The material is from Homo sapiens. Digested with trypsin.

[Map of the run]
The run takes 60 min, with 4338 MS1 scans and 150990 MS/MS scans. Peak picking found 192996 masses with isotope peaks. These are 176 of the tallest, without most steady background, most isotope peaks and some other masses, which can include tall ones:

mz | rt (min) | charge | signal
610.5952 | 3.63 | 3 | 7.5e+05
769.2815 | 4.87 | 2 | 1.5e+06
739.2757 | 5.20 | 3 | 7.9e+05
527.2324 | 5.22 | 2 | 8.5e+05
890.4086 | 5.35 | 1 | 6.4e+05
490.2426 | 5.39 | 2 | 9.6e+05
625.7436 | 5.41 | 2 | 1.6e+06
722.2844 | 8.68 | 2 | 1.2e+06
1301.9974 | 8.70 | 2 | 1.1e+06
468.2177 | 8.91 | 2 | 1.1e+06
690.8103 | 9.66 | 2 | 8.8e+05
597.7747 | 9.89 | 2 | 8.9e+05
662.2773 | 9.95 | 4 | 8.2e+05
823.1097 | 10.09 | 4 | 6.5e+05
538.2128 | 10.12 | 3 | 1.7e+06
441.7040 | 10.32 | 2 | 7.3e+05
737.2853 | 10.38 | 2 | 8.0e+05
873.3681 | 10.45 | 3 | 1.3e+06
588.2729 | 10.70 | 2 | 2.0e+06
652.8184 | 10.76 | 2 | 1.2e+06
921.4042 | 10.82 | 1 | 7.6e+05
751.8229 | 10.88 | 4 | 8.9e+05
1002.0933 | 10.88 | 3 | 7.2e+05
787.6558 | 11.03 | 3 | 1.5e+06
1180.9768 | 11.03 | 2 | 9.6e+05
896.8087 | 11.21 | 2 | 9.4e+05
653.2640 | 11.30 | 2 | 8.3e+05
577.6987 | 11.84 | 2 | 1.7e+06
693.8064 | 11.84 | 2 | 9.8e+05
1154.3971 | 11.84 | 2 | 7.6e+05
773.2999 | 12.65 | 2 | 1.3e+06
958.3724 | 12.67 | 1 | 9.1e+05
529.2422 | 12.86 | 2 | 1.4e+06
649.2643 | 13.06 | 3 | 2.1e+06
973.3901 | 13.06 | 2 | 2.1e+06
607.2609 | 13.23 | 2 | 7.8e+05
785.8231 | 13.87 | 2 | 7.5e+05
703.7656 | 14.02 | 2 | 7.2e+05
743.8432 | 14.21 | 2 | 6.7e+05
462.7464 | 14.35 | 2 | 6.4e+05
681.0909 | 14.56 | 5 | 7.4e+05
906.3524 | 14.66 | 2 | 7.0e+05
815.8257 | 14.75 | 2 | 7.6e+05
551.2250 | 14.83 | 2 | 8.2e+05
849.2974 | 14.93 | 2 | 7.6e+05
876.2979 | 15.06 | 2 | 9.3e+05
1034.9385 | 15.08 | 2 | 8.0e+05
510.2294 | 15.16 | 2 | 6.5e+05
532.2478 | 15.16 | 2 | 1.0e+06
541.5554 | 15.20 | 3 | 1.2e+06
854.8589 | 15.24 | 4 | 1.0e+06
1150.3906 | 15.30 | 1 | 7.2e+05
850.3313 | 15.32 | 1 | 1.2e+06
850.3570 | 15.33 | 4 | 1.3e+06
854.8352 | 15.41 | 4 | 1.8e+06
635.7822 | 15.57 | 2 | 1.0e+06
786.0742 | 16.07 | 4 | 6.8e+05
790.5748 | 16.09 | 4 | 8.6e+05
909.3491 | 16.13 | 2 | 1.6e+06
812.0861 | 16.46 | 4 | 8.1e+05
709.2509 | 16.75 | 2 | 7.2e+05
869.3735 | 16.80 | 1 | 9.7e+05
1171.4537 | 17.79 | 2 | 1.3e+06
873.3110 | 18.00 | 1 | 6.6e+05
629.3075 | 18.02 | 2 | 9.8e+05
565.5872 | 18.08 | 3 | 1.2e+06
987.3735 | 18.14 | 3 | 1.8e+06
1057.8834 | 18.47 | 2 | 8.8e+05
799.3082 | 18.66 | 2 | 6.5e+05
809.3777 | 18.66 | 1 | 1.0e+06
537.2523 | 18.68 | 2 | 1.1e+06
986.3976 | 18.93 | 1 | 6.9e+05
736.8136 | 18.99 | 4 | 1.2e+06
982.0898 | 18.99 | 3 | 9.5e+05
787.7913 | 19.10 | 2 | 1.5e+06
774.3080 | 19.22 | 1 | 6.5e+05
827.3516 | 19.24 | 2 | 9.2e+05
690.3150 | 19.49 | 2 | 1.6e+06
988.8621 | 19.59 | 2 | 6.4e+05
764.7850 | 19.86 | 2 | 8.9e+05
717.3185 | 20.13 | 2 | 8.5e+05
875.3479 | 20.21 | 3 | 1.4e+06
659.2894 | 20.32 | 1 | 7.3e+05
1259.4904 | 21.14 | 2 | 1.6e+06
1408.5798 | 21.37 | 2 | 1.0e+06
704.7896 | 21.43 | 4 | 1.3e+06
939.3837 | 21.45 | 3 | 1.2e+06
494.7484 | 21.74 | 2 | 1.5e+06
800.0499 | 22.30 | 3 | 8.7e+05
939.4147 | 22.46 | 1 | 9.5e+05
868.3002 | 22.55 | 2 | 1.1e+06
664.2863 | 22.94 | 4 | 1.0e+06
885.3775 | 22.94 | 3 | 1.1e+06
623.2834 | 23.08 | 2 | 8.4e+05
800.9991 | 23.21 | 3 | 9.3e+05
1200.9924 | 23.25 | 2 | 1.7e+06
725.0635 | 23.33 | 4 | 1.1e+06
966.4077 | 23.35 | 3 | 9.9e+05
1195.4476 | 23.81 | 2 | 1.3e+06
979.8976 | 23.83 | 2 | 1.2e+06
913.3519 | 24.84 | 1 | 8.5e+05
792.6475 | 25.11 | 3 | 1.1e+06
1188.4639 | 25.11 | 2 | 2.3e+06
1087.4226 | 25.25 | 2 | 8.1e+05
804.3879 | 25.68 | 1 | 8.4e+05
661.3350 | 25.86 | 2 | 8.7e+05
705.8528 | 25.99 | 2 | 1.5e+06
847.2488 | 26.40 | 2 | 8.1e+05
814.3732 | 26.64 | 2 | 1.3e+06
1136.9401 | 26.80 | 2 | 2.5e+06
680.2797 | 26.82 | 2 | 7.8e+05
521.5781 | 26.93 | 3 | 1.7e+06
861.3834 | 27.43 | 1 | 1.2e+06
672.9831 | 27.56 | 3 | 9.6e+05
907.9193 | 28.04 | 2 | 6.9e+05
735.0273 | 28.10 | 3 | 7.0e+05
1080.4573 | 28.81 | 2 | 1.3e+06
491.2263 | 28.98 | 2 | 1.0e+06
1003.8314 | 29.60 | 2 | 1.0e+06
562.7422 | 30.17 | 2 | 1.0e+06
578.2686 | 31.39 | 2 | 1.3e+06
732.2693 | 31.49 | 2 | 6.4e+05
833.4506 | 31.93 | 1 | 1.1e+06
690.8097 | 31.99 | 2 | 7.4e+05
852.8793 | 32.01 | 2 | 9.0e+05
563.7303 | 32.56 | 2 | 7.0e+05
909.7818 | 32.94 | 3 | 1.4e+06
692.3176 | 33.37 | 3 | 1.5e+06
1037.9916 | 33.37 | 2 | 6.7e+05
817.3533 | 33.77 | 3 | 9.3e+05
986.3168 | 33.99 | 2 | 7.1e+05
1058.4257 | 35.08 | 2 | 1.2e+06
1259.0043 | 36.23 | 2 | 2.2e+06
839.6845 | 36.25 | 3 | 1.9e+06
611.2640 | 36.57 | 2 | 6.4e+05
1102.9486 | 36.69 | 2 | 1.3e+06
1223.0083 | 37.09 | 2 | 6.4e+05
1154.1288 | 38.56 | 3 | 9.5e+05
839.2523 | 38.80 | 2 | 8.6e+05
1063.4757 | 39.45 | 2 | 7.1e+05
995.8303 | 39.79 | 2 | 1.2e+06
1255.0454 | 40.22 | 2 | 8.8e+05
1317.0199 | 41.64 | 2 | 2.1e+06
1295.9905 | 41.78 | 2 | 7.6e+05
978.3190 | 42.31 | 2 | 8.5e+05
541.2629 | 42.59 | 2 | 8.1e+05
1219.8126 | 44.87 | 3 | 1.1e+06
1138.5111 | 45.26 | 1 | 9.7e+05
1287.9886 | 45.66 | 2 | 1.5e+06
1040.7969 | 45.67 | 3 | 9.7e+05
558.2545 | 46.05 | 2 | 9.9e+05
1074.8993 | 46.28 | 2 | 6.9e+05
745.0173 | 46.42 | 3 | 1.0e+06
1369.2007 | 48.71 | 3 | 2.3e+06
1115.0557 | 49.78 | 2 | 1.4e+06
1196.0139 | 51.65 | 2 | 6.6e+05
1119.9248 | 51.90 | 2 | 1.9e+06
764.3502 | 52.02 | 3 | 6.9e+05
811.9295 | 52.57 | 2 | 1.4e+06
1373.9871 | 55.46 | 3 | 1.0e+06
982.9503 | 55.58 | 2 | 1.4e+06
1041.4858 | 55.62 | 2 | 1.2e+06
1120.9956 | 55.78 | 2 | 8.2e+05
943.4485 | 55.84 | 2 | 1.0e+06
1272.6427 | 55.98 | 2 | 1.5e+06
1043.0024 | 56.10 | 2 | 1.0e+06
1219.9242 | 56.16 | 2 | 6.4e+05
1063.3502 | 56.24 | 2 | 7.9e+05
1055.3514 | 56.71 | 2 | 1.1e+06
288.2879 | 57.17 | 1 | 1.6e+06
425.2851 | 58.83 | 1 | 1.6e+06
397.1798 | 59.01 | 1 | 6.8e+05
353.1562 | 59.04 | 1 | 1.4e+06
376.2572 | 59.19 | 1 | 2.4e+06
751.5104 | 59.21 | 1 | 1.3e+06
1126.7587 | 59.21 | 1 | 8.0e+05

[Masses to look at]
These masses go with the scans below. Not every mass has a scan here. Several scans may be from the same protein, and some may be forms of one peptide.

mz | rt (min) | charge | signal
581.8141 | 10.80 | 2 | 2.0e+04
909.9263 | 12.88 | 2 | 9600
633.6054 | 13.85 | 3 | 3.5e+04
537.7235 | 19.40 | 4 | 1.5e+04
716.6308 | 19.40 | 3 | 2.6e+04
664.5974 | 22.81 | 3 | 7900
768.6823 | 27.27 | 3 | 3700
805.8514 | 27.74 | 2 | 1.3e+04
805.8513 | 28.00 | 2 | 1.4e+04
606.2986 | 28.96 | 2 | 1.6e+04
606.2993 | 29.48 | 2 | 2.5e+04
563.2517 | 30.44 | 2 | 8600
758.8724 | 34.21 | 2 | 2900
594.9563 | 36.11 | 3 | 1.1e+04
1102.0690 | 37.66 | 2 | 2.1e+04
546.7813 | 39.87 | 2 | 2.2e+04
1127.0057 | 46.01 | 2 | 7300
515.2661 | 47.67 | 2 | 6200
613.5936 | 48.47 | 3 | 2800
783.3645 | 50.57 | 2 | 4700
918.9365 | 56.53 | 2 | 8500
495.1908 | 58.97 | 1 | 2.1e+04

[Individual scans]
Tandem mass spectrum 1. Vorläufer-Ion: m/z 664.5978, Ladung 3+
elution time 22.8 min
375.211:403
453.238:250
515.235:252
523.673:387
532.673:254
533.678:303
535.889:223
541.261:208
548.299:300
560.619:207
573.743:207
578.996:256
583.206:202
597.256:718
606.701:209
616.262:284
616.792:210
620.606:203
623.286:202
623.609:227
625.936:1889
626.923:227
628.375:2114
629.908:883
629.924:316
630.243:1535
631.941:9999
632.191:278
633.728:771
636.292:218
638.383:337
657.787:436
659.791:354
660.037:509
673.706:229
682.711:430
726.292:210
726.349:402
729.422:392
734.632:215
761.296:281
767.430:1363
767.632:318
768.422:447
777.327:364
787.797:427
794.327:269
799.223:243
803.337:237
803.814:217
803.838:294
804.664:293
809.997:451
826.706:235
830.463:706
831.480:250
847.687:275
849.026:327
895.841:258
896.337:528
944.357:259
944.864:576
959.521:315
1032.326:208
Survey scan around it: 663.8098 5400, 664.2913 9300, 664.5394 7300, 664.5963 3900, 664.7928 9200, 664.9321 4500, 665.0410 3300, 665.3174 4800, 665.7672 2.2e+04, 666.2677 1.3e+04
Interpreted peaks: y6 628.375, y7 729.422, y8 830.463, y10 2+ 548.299, b10 2+ 632.191, b11 2+ 682.711, b7-H3PO4 799.223, b9-H3PO4 2+ 532.673, b10-H3PO4 2+ 583.206, b11-H3PO4 2+ 633.728, b11-H2O 2+ 673.706, precursor-H3PO4 3+ 631.941
Possible identities: {"S(ph)SDDC(cam)HDHQTTPSLGVR": 0.50, "SS(ph)DDC(cam)HDHQTTPSLGVR": 0.40}
From: Protein FAM135A (FAM135A, Q9P2D6)

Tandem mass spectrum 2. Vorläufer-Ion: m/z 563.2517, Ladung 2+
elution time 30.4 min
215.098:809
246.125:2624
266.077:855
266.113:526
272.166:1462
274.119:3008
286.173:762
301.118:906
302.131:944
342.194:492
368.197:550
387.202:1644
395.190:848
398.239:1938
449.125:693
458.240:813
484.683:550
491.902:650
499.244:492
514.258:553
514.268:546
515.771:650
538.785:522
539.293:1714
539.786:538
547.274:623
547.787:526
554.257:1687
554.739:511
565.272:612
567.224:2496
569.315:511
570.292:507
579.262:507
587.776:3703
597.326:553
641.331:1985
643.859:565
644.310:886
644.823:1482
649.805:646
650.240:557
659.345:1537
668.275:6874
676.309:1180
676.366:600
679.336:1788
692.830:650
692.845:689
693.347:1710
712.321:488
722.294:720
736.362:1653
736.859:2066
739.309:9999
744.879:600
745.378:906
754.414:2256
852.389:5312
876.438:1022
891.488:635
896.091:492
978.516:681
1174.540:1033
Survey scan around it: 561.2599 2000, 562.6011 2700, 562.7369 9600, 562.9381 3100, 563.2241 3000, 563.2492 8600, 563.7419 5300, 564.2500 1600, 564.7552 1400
Interpreted peaks: y2 272.166, y5 567.224, y6 668.275, y7 739.309, y8 852.389, b2 274.119, b3 387.202, b4 458.240, y6-H3PO4 570.292, y7-H3PO4 641.331, y8-H3PO4 754.414, a2 246.125, precursor-H3PO4 2+ 514.268, precursor-H2O 2+ 554.257, precursor-NH3 2+ 554.739, IAT internal 286.173
Possible identities: {"C(cam)LIATGGT(ph)PR": 0.90}
From: Apoptosis-inducing factor 1, mitochondrial (AIFM1, O95831)

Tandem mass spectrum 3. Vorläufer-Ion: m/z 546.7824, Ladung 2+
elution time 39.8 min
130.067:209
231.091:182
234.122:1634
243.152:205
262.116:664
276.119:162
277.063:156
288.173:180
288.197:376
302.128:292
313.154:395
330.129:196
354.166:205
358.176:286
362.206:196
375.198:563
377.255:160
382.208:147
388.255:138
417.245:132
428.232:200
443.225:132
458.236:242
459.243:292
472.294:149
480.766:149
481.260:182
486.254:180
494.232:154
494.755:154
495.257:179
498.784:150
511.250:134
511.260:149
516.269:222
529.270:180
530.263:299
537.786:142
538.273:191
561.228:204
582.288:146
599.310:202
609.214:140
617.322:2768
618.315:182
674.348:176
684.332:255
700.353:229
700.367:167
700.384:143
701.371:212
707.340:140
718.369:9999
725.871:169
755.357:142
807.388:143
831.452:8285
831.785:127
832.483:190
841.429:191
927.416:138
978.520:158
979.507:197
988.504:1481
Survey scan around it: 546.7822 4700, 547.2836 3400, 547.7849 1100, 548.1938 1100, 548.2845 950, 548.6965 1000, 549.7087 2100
Interpreted peaks: y3 417.245, y5 617.322, y6 718.369, y7 831.452, y8 978.520, b2 262.116, b3 375.198, y5-H2O 599.310, y6-H2O 700.353, b3-NH3 358.176, b4-H2O 458.236, b5-H2O 529.270, b5-NH3 530.263, a2 234.122, precursor-NH3 2+ 538.273, AEE internal 330.129, FIT internal 362.206
Possible identities: {"NFITAEELR": 0.95}
From: Alpha-actinin-4 (ACTN4, O43707)

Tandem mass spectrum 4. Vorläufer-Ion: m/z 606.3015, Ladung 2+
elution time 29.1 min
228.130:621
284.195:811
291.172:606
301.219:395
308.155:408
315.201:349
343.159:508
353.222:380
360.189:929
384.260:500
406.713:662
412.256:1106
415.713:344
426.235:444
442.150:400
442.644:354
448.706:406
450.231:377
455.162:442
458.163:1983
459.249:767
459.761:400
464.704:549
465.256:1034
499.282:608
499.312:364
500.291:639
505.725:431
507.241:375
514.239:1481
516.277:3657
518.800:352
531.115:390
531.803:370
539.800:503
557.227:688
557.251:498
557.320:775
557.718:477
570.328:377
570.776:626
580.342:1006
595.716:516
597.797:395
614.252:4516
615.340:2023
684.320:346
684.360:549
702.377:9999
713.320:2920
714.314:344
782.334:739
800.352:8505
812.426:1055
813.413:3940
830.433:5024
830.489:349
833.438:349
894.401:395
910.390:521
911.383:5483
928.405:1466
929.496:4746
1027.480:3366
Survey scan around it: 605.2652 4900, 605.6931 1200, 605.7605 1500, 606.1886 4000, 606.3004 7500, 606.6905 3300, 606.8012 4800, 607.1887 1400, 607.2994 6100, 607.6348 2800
Interpreted peaks: y4 458.163, y5 557.227, y6 614.252, y7 713.320, y8 800.352, y9 928.405, y9 2+ 464.704, y10 1027.480, y10 2+ 514.239, y11 2+ 570.776, b3 284.195, b4 412.256, b5 499.282, y4-H3PO4 360.189, y5-H3PO4 459.249, y6-H3PO4 516.277, y7-H3PO4 615.340, y8-H3PO4 702.377, y8-H2O 782.334, y9-H3PO4 830.433, y9-H2O 910.390, y9-NH3 911.383, y9-H3PO4 2+ 415.713, y10-H3PO4 929.496, y10-H3PO4 2+ 465.256, y10-NH3 2+ 505.725, b6-H2O 580.342, a4 384.260, precursor-H3PO4 2+ 557.320, precursor-NH3 2+ 597.797, VQ internal 228.130
Possible identities: {"AIVQSVGVSS(ph)GK": 0.55, "AIVQSVGVS(ph)SGK": 0.45}
From: Apoptosis-inducing factor 1, mitochondrial (AIFM1, O95831)

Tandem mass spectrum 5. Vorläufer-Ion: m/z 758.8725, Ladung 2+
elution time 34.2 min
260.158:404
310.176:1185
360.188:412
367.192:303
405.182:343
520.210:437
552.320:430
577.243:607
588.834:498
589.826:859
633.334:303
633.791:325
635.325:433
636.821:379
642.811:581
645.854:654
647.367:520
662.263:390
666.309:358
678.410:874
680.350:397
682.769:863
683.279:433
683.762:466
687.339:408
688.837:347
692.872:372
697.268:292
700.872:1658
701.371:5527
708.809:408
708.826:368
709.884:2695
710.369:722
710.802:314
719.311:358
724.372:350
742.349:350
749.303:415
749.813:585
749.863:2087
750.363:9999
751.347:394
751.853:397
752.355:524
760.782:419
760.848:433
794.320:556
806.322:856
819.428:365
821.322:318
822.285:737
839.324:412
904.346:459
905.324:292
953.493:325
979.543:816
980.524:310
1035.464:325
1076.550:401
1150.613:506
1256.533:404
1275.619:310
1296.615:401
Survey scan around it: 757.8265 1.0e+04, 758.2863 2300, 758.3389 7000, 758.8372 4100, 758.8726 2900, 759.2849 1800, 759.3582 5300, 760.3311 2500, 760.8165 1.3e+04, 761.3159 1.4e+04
Interpreted peaks: y2 310.176, y3 367.192, y6 678.410, y9 979.543, b7 839.324, y11-H3PO4 2+ 588.834, y12-H3PO4 2+ 645.854, b7-H2O 821.322, b7-NH3 822.285, b9-H3PO4 953.493, b12-H3PO4 2+ 636.821, precursor-H3PO4 2+ 709.884, precursor-H2O 2+ 749.863, precursor-NH3 2+ 750.363
Possible identities: {"QNS(ph)KDSVVLVGYK": 0.95}
From: Protein FAM135A (FAM135A, Q9P2D6)

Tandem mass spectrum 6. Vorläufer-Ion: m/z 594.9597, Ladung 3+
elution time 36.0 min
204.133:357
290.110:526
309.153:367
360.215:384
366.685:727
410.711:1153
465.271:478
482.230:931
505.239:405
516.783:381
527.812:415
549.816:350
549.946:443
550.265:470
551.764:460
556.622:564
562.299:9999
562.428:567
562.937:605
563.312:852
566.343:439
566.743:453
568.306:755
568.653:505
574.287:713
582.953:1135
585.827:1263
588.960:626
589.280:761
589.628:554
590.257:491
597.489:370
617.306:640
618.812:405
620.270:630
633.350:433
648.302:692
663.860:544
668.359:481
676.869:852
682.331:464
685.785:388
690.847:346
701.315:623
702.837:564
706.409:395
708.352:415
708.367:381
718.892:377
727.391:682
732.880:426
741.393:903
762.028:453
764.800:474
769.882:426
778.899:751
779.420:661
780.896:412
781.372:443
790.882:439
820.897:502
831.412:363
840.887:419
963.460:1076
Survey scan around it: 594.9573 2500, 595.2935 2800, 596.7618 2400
Interpreted peaks: y2 204.133, y6 648.302, y9 963.460, y9 2+ 482.230, y11 2+ 617.306, b4 550.265, b6 2+ 410.711, b11 2+ 682.331, y10-NH3 2+ 551.764, y13-H3PO4 2+ 708.352, b5-H3PO4 566.343, b11-H3PO4 2+ 633.350, b12-H3PO4 2+ 676.869, b13-H3PO4 2+ 741.393, b13-H2O 2+ 781.372, precursor-H3PO4 3+ 562.299, precursor-H2O 3+ 588.960, precursor-NH3 3+ 589.280
Possible identities: {"LRLS(ph)NRPAFMPSEGK": 0.60, "LRIS(ph)NRPAFMPSEGK": 0.40}
From: Alpha-actinin-4 (ACTN4, O43707) (or a close relative)

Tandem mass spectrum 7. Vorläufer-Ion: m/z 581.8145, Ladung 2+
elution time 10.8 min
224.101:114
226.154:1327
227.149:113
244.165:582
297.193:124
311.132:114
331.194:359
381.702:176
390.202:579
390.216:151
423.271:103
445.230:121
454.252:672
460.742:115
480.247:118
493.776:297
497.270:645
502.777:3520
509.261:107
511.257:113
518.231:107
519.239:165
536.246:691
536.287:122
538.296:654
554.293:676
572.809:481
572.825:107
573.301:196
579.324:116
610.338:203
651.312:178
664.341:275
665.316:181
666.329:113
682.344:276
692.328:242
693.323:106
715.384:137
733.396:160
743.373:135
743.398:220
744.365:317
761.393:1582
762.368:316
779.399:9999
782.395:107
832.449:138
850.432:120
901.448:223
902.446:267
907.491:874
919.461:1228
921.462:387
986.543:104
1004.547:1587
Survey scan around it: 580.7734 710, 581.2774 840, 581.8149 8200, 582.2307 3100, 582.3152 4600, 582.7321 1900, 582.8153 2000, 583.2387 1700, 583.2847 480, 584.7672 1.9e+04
Interpreted peaks: y5 682.344, y6 779.399, y6 2+ 390.202, b2 226.154, b3 297.193, b6 538.296, y5-H2O 664.341, y5-NH3 665.316, y6-H2O 761.393, y6-NH3 762.368, y8-H2O 919.461, precursor-H2O 2+ 572.809, precursor-NH3 2+ 573.301
Possible identities: {"KPASPGRT(ph)LR": 0.70}
From: Zinc finger protein 219 (ZNF219, Q9P2Y4), if the peptide is right

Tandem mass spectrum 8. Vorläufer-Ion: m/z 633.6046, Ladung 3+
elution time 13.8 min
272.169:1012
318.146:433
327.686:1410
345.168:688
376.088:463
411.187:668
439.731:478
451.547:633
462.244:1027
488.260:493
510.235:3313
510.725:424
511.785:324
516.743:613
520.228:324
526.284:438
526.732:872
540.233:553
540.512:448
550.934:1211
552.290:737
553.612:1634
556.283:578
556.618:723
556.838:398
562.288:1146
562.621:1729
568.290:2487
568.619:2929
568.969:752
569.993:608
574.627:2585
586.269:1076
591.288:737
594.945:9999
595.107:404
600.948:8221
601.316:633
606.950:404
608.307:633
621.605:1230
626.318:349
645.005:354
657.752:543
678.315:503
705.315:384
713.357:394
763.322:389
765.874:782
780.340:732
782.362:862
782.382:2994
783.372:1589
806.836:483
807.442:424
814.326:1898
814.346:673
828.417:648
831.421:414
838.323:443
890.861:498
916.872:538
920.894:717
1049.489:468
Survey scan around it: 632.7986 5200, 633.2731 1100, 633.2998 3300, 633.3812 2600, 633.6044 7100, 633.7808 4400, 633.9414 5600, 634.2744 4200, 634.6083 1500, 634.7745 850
Interpreted peaks: y2 272.169, y5 2+ 327.686, y6 2+ 411.187, y8 2+ 510.235, b6 626.318, b7 713.357, b14 2+ 814.326, b6-H2O 608.307, b8-H3PO4 782.382, precursor-H3PO4 3+ 600.948
Possible identities: {"RPAEATSS(ph)PTS(ph)PERPR": 0.85}
From: Multiple myeloma tumor-associated protein 2 (MMTAG2, Q9BU76)

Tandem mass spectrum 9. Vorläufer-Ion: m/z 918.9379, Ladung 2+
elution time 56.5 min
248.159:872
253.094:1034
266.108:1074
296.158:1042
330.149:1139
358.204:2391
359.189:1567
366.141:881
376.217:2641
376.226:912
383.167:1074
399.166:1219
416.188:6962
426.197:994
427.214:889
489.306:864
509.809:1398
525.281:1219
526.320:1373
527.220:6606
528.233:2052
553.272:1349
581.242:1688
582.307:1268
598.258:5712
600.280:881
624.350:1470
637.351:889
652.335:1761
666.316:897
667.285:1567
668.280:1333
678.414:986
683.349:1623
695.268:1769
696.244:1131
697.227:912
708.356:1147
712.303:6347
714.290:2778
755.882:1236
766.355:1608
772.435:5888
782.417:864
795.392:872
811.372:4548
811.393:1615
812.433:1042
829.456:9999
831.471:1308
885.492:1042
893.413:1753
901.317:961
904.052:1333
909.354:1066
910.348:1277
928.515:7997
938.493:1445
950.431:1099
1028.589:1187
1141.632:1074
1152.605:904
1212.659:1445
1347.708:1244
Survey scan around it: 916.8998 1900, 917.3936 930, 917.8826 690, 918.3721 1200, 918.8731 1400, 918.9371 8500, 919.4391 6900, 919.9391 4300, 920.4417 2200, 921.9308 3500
Interpreted peaks: y2 248.159, y3 376.217, y4 489.306, y6 772.435, y7 829.456, y8 928.515, y10 1141.632, y11 1212.659, b3 330.149, b6 696.244, b8 909.354, y3-H2O 358.204, y3-NH3 359.189, y7-NH3 812.433, b4-H3PO4 399.166, b5-H3PO4 527.220, b6-H3PO4 598.258, b7-H3PO4 712.303, b8-H3PO4 811.372, PWIQ internal 525.281
Possible identities: {"(pyro)-QFAS(ph)QANVVGPWIQTK": 0.99}
From: Alpha-actinin-4 (ACTN4, O43707)

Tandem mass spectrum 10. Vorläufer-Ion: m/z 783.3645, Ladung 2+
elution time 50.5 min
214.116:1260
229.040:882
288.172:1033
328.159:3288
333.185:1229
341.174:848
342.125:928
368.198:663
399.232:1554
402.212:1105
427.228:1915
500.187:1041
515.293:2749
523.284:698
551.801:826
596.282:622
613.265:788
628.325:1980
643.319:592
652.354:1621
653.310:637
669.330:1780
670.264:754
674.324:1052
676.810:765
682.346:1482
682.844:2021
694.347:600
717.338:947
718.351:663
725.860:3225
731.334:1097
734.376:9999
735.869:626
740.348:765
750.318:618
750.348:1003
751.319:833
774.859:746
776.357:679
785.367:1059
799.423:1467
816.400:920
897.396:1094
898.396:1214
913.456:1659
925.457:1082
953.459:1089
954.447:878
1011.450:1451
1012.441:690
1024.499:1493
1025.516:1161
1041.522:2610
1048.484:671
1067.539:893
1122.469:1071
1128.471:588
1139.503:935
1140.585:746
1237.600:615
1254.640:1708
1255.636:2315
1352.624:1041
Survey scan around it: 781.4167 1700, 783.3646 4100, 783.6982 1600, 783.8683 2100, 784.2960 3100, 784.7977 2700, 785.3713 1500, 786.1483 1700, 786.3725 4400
Interpreted peaks: y3 500.187, y4 613.265, y5 750.348, y6 897.396, y7 1011.450, y8 1139.503, y10 1352.624, y10 2+ 676.810, b2 214.116, b3 328.159, b4 427.228, b6 669.330, b7 816.400, b8 953.459, y3-H3PO4 402.212, y4-H3PO4 515.293, y5-H3PO4 652.354, y6-H3PO4 799.423, y7-H3PO4 913.456, y8-H3PO4 1041.522, y8-NH3 1122.469, y9-H3PO4 1140.585, y10-H3PO4 1254.640, y11-H2O 2+ 717.338, a4 399.232, a8 925.457, precursor-H3PO4 2+ 734.376, precursor-NH3 2+ 774.859, y6 iso1 898.396, y10-H3PO4 iso1 1255.636
Possible identities: {"NVNVQNFHIS(ph)WK": 0.99}
From: Alpha-actinin-4 (ACTN4, O43707)

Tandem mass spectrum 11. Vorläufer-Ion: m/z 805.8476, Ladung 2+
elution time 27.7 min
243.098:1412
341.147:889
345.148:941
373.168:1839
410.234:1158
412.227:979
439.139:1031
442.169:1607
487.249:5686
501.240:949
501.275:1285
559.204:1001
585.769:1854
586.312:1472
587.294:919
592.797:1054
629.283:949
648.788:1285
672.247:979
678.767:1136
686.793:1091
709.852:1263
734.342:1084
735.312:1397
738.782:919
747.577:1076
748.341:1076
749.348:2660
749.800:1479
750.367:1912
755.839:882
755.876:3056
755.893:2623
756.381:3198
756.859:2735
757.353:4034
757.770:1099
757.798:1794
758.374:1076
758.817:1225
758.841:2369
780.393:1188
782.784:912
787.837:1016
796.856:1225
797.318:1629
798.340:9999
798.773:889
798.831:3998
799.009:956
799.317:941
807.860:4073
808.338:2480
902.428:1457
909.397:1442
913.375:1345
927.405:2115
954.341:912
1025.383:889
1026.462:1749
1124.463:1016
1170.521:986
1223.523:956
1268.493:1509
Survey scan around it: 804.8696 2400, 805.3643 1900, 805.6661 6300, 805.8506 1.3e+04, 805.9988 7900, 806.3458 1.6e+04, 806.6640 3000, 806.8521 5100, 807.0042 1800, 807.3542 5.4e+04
Interpreted peaks: y4 487.249, y5 586.312, y11 1268.493, b10 1025.383, b11 1124.463, y3-NH3 373.168, y11-H3PO4 1170.521, y11-H3PO4 2+ 585.769, y12-H3PO4 2+ 629.283, b10-H3PO4 927.405, b11-H3PO4 1026.462, precursor-H3PO4 2+ 756.859, precursor-H2O 2+ 796.856, precursor-NH3 2+ 797.318, PQD internal 341.147
Possible identities: {"AALSAS(ph)EGEEVPQDK": 0.85}
From: Apoptosis-inducing factor 1, mitochondrial (AIFM1, O95831)

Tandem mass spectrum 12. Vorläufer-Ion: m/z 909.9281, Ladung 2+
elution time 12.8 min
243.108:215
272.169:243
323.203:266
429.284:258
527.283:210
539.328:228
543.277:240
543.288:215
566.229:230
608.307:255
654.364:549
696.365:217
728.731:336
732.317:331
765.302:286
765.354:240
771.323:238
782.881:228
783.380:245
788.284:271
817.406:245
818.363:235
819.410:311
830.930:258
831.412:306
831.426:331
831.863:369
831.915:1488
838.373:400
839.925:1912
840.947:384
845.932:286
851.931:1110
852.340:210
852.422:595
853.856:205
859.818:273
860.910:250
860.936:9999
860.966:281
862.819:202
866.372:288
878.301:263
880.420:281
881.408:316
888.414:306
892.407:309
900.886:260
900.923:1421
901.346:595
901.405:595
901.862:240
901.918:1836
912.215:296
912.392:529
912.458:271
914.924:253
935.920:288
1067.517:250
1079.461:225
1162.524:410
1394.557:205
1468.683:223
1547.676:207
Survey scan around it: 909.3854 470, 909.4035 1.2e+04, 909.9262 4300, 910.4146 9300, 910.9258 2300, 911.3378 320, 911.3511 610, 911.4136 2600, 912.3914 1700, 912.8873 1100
Interpreted peaks: y2 272.169, y5 654.364, y15 2+ 831.863, b14 1547.676, y15-H3PO4 2+ 782.881, b6-H2O 608.307, b9-NH3 880.420, b11-H3PO4 1067.517, b14-H2O 2+ 765.354, precursor-H3PO4 2+ 860.936, precursor-H2O 2+ 900.923, precursor-NH3 2+ 901.405, y15-H3PO4 2+ iso1 783.380
Possible identities: {"RPAEATSSPTS(ph)PERPR": 0.35, "RPAEATSS(ph)PTSPERPR": 0.10}
From: Multiple myeloma tumor-associated protein 2 (MMTAG2, Q9BU76), if the peptide is right

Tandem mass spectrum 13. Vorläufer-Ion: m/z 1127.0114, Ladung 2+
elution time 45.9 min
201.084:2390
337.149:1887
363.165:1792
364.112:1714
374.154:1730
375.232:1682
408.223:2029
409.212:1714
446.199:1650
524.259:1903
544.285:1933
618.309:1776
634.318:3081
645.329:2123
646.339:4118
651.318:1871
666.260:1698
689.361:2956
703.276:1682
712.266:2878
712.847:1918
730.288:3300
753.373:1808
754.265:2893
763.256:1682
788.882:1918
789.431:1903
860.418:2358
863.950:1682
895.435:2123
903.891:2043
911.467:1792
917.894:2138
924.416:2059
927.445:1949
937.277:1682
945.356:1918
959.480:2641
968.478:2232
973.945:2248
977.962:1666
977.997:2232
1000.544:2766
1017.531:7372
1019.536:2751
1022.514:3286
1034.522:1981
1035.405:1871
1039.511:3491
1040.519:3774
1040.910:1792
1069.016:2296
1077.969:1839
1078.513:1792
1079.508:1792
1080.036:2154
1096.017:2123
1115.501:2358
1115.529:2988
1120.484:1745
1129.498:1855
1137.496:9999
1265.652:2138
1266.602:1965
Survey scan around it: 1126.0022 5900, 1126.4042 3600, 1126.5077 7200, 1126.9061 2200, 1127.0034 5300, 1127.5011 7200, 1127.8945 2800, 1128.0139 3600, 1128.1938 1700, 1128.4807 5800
Interpreted peaks: y5 645.329, y9 1039.511, y17 2+ 927.445, b2 201.084, y9-NH3 1022.514, b7-H2O 730.288, b12-H3PO4 1115.529, y9 iso1 1040.519
Possible identities: {"EATPT(ph)PAPAAPEEPPAPPEFR selected as M+1": 0.15, "ALSHDSIFMLGPEPERSAS(ph)K selected as M+1": 0.10, "EAT(ph)PTPAPAAPEEPPAPPEFR selected as M+1": 0.05}
From: Zinc finger protein 219 (ZNF219, Q9P2Y4), if the peptide is right

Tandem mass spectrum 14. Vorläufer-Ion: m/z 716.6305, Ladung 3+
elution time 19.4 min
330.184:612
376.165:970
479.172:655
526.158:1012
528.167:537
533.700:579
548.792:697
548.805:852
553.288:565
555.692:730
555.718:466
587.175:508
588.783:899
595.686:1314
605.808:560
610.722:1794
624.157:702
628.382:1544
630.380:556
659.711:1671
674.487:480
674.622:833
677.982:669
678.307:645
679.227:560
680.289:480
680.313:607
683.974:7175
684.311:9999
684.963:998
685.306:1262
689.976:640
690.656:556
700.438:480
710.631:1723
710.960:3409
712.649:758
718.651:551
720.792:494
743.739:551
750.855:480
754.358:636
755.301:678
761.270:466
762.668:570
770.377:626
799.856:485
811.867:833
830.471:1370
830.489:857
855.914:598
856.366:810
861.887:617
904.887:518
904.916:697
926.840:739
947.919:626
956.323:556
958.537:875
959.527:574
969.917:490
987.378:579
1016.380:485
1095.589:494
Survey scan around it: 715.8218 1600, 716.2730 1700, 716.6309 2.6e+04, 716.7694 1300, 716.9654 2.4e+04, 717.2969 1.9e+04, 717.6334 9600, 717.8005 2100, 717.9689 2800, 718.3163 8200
Interpreted peaks: y6 628.382, y8 830.471, y9 958.537, y10 1095.589, y11 2+ 605.808, y13 2+ 754.358, y14 2+ 811.867, b4 526.158, b9 2+ 595.686, b10 2+ 659.711, b17 2+ 987.378, b5-NH3 624.157, b9-NH3 2+ 587.175, b10-H3PO4 2+ 610.722, precursor-H3PO4 3+ 683.974, precursor-H2O 3+ 710.631, precursor-NH3 3+ 710.960, precursor-H3PO4 3+ iso1 684.311
Possible identities: {"RS(ph)SDDC(cam)HDHQTTPSLGVR": 0.55, "RSS(ph)DDC(cam)HDHQTTPSLGVR": 0.35}
From: Protein FAM135A (FAM135A, Q9P2D6)

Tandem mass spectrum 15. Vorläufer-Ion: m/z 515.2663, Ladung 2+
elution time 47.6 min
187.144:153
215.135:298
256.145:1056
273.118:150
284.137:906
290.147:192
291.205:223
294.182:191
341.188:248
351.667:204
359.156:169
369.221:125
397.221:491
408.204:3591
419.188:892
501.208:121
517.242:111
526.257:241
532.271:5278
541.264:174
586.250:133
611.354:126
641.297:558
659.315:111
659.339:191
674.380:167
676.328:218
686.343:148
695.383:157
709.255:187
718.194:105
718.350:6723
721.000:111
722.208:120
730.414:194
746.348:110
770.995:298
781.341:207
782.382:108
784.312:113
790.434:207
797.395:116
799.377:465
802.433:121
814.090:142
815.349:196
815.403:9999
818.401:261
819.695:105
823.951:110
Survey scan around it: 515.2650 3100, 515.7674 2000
Interpreted peaks: y2 290.147, y3 419.188, y4 532.271, y5 718.350, y6 815.403, y6 2+ 408.204, b2 215.135, b5 611.354, y2-NH3 273.118, y6-H2O 797.395, b3-H2O 294.182, a2 187.144, PW-CO internal 256.145, PW internal 284.137, IPW internal 397.221
Possible identities: {"TIPWLEDR": 0.90}
From: Alpha-actinin-4 (ACTN4, O43707)

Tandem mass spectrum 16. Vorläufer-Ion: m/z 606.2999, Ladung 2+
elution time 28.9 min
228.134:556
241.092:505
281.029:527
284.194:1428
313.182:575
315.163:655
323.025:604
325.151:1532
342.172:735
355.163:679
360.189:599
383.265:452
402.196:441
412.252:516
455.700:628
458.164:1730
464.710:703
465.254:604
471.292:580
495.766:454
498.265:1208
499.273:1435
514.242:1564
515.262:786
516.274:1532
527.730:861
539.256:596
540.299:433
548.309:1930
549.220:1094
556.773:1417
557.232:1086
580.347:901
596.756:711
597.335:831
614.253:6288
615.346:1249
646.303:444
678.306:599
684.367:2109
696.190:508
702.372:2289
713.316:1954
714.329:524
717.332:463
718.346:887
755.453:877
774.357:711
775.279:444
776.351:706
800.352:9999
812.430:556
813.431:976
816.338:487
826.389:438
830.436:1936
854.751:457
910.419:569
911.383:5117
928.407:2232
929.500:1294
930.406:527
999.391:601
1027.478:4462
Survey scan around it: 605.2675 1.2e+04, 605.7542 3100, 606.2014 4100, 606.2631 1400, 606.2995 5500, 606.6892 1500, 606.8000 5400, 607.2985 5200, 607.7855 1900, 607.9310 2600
Interpreted peaks: y4 458.164, y5 557.232, y6 614.253, y7 713.316, y8 800.352, y9 928.407, y9 2+ 464.710, y10 1027.478, y10 2+ 514.242, b3 284.194, b4 412.252, y4-H3PO4 360.189, y6-H3PO4 516.274, y7-H3PO4 615.346, y8-H3PO4 702.372, y9-H3PO4 830.436, y9-NH3 911.383, y9-H2O 2+ 455.700, y10-H3PO4 929.500, y10-H3PO4 2+ 465.254, b6-H2O 580.347, VQ internal 228.134, VQS internal 315.163
Possible identities: {"AIVQSVGVSS(ph)GK": 0.55, "AIVQSVGVS(ph)SGK": 0.45}
From: Apoptosis-inducing factor 1, mitochondrial (AIFM1, O95831)

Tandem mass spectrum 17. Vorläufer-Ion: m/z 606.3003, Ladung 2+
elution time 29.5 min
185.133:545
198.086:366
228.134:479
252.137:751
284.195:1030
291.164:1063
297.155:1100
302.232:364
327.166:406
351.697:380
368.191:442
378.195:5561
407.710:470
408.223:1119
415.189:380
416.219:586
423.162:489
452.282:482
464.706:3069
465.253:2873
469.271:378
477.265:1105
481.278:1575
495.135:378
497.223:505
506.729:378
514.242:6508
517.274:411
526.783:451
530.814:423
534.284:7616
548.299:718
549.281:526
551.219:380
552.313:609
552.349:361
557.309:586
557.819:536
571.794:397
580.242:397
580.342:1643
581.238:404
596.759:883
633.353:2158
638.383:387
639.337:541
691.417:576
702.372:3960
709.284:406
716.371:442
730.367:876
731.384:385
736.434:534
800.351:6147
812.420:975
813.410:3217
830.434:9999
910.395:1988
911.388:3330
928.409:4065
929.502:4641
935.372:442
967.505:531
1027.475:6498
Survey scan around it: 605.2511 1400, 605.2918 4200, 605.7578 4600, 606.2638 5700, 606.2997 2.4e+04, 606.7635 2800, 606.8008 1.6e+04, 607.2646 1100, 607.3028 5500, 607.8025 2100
Interpreted peaks: y3 291.164, y4 378.195, y5 477.265, y6 534.284, y7 633.353, y8 800.351, y9 928.409, y9 2+ 464.706, y10 1027.475, y10 2+ 514.242, b3 284.195, y8-H3PO4 702.372, y9-H3PO4 830.434, y9-H2O 910.395, y9-NH3 911.388, y10-H3PO4 929.502, y10-H3PO4 2+ 465.253, b5-H3PO4 481.278, b6-H3PO4 580.342, b8-H3PO4 736.434, precursor-H3PO4 2+ 557.309, VQ internal 228.134, S(ph)VGV internal 423.162
Possible identities: {"AIVQS(ph)VGVSSGK": 0.99}
From: Apoptosis-inducing factor 1, mitochondrial (AIFM1, O95831)

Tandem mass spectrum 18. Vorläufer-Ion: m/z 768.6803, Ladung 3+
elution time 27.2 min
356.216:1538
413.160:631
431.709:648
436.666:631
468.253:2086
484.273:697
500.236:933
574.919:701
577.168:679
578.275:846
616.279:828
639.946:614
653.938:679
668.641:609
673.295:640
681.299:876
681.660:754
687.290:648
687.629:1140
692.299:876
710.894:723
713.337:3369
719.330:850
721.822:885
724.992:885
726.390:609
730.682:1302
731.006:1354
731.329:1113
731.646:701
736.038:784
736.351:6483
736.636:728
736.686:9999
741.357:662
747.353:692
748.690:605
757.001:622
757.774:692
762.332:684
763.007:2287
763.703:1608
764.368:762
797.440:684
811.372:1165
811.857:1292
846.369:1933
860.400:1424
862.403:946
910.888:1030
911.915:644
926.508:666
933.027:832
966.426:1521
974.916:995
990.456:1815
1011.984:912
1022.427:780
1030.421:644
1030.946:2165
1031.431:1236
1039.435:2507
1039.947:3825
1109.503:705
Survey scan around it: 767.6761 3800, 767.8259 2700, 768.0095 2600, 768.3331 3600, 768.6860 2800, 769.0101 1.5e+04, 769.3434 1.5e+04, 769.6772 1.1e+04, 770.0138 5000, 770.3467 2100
Interpreted peaks: y4 468.253, y7 860.400, y10 2+ 616.279, y14 2+ 846.369, y15 2+ 910.888, y16 2+ 974.916, y17 2+ 1039.435, b3 356.216, b4 484.273, b7 797.440, y16-NH3 2+ 966.426, y17-H3PO4 2+ 990.456, y17-H2O 2+ 1030.421, y17-NH3 2+ 1030.946, precursor-H3PO4 3+ 736.038, precursor-CH4SO 3+ 747.353, precursor-NH3 3+ 763.007
Possible identities: {"LLEQEALM(ox)EQQDPKS(ph)PSHK": 0.90}
From: Formin-like protein 2 (FMNL2, Q96PY5)

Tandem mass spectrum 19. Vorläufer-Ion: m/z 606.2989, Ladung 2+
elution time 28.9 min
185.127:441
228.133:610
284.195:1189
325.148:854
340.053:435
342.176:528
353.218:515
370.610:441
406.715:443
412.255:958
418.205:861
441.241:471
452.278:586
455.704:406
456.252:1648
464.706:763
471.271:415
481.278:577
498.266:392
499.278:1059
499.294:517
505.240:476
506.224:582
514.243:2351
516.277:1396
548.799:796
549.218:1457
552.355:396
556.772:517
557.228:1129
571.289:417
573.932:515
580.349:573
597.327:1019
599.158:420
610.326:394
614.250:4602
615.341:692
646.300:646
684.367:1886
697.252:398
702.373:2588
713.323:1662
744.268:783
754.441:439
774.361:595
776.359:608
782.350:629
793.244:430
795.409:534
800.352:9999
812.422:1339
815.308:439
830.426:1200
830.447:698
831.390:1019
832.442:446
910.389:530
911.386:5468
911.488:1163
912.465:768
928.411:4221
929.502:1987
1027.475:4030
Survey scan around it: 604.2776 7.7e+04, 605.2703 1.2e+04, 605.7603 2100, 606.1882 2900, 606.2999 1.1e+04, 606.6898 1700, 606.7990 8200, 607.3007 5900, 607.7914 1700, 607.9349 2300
Same precursor as scan 17. A modification may sit on another residue here, which would move the fragments between the two sites. The peaks in common include scan 17's b3, y8, y9, y9 2+, y10 and y10 2+.
Interpreted peaks: y5 557.228, y6 614.250, y7 713.323, y8 800.352, y9 928.411, y9 2+ 464.706, y10 1027.475, y10 2+ 514.243, b2 185.127, b3 284.195, b4 412.255, b5 499.294, b8 754.441, y6-H3PO4 516.277, y7-H3PO4 615.341, y8-H3PO4 702.373, y8-H2O 782.350, y9-H3PO4 830.426, y9-H2O 910.389, y9-NH3 911.386, y9-H2O 2+ 455.704, y10-H3PO4 929.502, y10-H2O 2+ 505.240, b5-H2O 481.278, b6-H2O 580.349, VQ internal 228.133
Possible identities: {"AIVQSVGVSS(ph)GK": 0.65, "AIVQSVGVS(ph)SGK": 0.30}
From: Apoptosis-inducing factor 1, mitochondrial (AIFM1, O95831)

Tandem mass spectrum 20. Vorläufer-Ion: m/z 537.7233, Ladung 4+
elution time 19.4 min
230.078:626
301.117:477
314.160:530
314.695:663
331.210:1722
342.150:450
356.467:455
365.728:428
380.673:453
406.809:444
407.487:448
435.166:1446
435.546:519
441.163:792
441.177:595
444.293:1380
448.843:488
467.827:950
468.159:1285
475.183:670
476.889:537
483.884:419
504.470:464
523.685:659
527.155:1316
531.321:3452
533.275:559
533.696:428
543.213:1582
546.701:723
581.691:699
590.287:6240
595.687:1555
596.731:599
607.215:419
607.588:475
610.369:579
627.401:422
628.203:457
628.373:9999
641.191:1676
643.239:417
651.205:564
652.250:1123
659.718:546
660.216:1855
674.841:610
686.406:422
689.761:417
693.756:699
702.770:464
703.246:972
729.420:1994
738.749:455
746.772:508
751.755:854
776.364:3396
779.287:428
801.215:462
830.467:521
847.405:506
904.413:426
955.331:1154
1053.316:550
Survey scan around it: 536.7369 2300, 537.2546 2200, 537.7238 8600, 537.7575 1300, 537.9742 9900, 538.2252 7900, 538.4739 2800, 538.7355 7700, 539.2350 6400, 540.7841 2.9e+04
Interpreted peaks: y3 331.210, y4 444.293, y5 531.321, y6 628.373, y6 2+ 314.695, y7 729.420, y8 830.467, b5 641.191, b6 801.215, b8 1053.316, b8 2+ 527.155, b9 2+ 595.687, b10 2+ 659.718, y6-H2O 610.369, b5-H3PO4 543.213, b6-H3PO4 703.246, b8-H3PO4 955.331, b9-H3PO4 2+ 546.701, b10-NH3 2+ 651.205, b12-H2O 2+ 751.755
Possible identities: {"RS(ph)SDDC(cam)HDHQTTPSLGVR": 0.50, "RSS(ph)DDC(cam)HDHQTTPSLGVR": 0.50}
From: Protein FAM135A (FAM135A, Q9P2D6)

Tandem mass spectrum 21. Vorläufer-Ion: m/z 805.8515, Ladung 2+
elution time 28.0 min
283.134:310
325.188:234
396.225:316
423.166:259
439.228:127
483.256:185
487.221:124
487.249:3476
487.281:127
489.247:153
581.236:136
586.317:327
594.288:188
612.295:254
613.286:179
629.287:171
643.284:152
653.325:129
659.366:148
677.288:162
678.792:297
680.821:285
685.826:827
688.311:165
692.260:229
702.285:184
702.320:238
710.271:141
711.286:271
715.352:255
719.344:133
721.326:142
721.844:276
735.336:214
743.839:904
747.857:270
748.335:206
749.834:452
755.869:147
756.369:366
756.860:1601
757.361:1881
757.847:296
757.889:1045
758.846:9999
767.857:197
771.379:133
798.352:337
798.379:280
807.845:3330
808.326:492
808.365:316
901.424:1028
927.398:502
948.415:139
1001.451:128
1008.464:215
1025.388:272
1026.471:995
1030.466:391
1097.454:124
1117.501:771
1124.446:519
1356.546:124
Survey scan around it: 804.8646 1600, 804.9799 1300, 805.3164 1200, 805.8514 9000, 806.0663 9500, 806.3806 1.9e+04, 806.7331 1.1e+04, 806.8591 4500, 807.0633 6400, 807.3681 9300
The same precursor as scan 11 and at about the same time. A modification may sit on another residue here, which would move the fragments between the two sites. Shared peaks include scan 11's b10, b11, y4 and y5.
Interpreted peaks: y4 487.249, y5 586.317, y6 715.352, y8 901.424, y9 1030.466, y10 1117.501, b4 423.166, b6 581.236, b7 710.271, b10 1025.388, b11 1124.446, y12-H3PO4 2+ 629.287, y13-H3PO4 2+ 685.826, b4-H3PO4 325.188, b5-H3PO4 396.225, b6-H3PO4 483.256, b7-H3PO4 612.295, b7-H2O 692.260, b9-H3PO4 798.352, b10-H3PO4 927.398, b11-H3PO4 1026.471, precursor-H3PO4 2+ 756.860, precursor-H3PO4 2+ iso1 757.361
Possible identities: {"AALS(ph)ASEGEEVPQDK": 0.99}
From: Apoptosis-inducing factor 1, mitochondrial (AIFM1, O95831)

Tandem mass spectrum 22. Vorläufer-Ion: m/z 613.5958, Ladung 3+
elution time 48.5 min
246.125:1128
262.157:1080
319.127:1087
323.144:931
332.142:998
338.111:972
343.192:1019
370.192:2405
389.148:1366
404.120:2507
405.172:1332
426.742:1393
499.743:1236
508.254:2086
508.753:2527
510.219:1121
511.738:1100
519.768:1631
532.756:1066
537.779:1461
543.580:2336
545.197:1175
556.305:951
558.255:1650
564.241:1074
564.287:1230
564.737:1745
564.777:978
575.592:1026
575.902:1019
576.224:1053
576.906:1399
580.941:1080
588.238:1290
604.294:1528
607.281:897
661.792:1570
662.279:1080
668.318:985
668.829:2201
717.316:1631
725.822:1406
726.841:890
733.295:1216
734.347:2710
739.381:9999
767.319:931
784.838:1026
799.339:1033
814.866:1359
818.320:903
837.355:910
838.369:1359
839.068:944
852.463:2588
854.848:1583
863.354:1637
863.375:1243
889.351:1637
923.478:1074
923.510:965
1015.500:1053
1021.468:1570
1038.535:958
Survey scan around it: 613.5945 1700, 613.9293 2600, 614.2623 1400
Interpreted peaks: y7 837.355, y9 1021.468, y11 2+ 661.792, y12 2+ 725.822, y14 2+ 863.354, y14 3+ 575.902, b3 389.148, b6 818.320, b7 889.351, y7-H3PO4 739.381, y7-H3PO4 2+ 370.192, y8-H3PO4 852.463, y8-H3PO4 2+ 426.742, y9-H3PO4 923.510, y10-H3PO4 1038.535, y10-H3PO4 2+ 519.768, y12-NH3 2+ 717.316, y13-H3PO4 2+ 734.347, y14-NH3 2+ 854.848, a2 246.125, precursor-H3PO4 3+ 580.941, LGS(ph) internal 338.111, C(cam)DQ internal 404.120, DQWD internal 545.197
Possible identities: {"IC(cam)DQWDALGS(ph)LTHSR": 0.40, "IC(cam)DQWDALGSLT(ph)HSR": 0.30, "IC(cam)DQWDALGSLTHS(ph)R": 0.30}
From: Alpha-actinin-4 (ACTN4, O43707)

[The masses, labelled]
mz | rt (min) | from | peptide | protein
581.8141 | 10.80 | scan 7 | KPASPGRT(ph)LR (uncertain) | ZNF219, if the peptide is right
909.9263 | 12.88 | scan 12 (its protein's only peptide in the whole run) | RPAEATSSPTS(ph)PERPR (only a guess) | MMTAG2, if the peptide is right (rests on one peptide)
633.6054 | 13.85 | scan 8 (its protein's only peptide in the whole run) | RPAEATSS(ph)PTS(ph)PERPR | MMTAG2 (rests on one peptide)
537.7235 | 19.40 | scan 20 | RS(ph)SDDC(cam)HDHQTTPSLGVR (site uncertain) | FAM135A
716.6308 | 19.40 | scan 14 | RS(ph)SDDC(cam)HDHQTTPSLGVR (site uncertain) | FAM135A
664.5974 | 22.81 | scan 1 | S(ph)SDDC(cam)HDHQTTPSLGVR (site uncertain) | FAM135A
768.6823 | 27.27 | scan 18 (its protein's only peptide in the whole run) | LLEQEALM(ox)EQQDPKS(ph)PSHK | FMNL2 (rests on one peptide)
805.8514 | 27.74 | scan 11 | AALSAS(ph)EGEEVPQDK | AIFM1
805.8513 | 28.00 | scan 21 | AALS(ph)ASEGEEVPQDK | AIFM1
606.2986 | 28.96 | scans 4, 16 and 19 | AIVQSVGVSS(ph)GK (site uncertain) | AIFM1
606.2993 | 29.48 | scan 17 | AIVQS(ph)VGVSSGK | AIFM1
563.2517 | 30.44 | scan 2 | C(cam)LIATGGT(ph)PR | AIFM1
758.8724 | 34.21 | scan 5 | QNS(ph)KDSVVLVGYK | FAM135A
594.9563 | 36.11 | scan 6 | LRLS(ph)NRPAFMPSEGK (I or L uncertain) | ACTN4 (or a close relative)
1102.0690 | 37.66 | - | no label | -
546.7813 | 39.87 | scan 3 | NFITAEELR | ACTN4
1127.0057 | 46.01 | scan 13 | EATPT(ph)PAPAAPEEPPAPPEFR selected as M+1 (only a guess) | ZNF219, if the peptide is right
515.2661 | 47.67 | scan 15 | TIPWLEDR | ACTN4
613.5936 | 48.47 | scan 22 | IC(cam)DQWDALGS(ph)LTHSR (site uncertain) | ACTN4
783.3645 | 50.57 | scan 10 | NVNVQNFHIS(ph)WK | ACTN4
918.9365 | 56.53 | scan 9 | (pyro)-QFAS(ph)QANVVGPWIQTK | ACTN4
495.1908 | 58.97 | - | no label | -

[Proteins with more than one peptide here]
- Scans 1, 5, 14 and 20: 3 peptides of Protein FAM135A (FAM135A, Q9P2D6). These scans cover residues 512-524 and 638-655 of its 1515 residues.
- Scans 2, 4, 11, 16, 17, 19 and 21: 3 peptides of Apoptosis-inducing factor 1, mitochondrial (AIFM1, O95831). These scans cover residues 113-127, 256-265 and 367-378 of its 613 residues.
- Scans 3, 6, 9, 10, 15 and 22: 6 peptides of Alpha-actinin-4 (ACTN4, O43707). These scans cover residues 182-193, 312-319, 364-378, 498-512, 653-668 and 860-868 of its 911 residues. 1 of the peptides could also come from a close relative.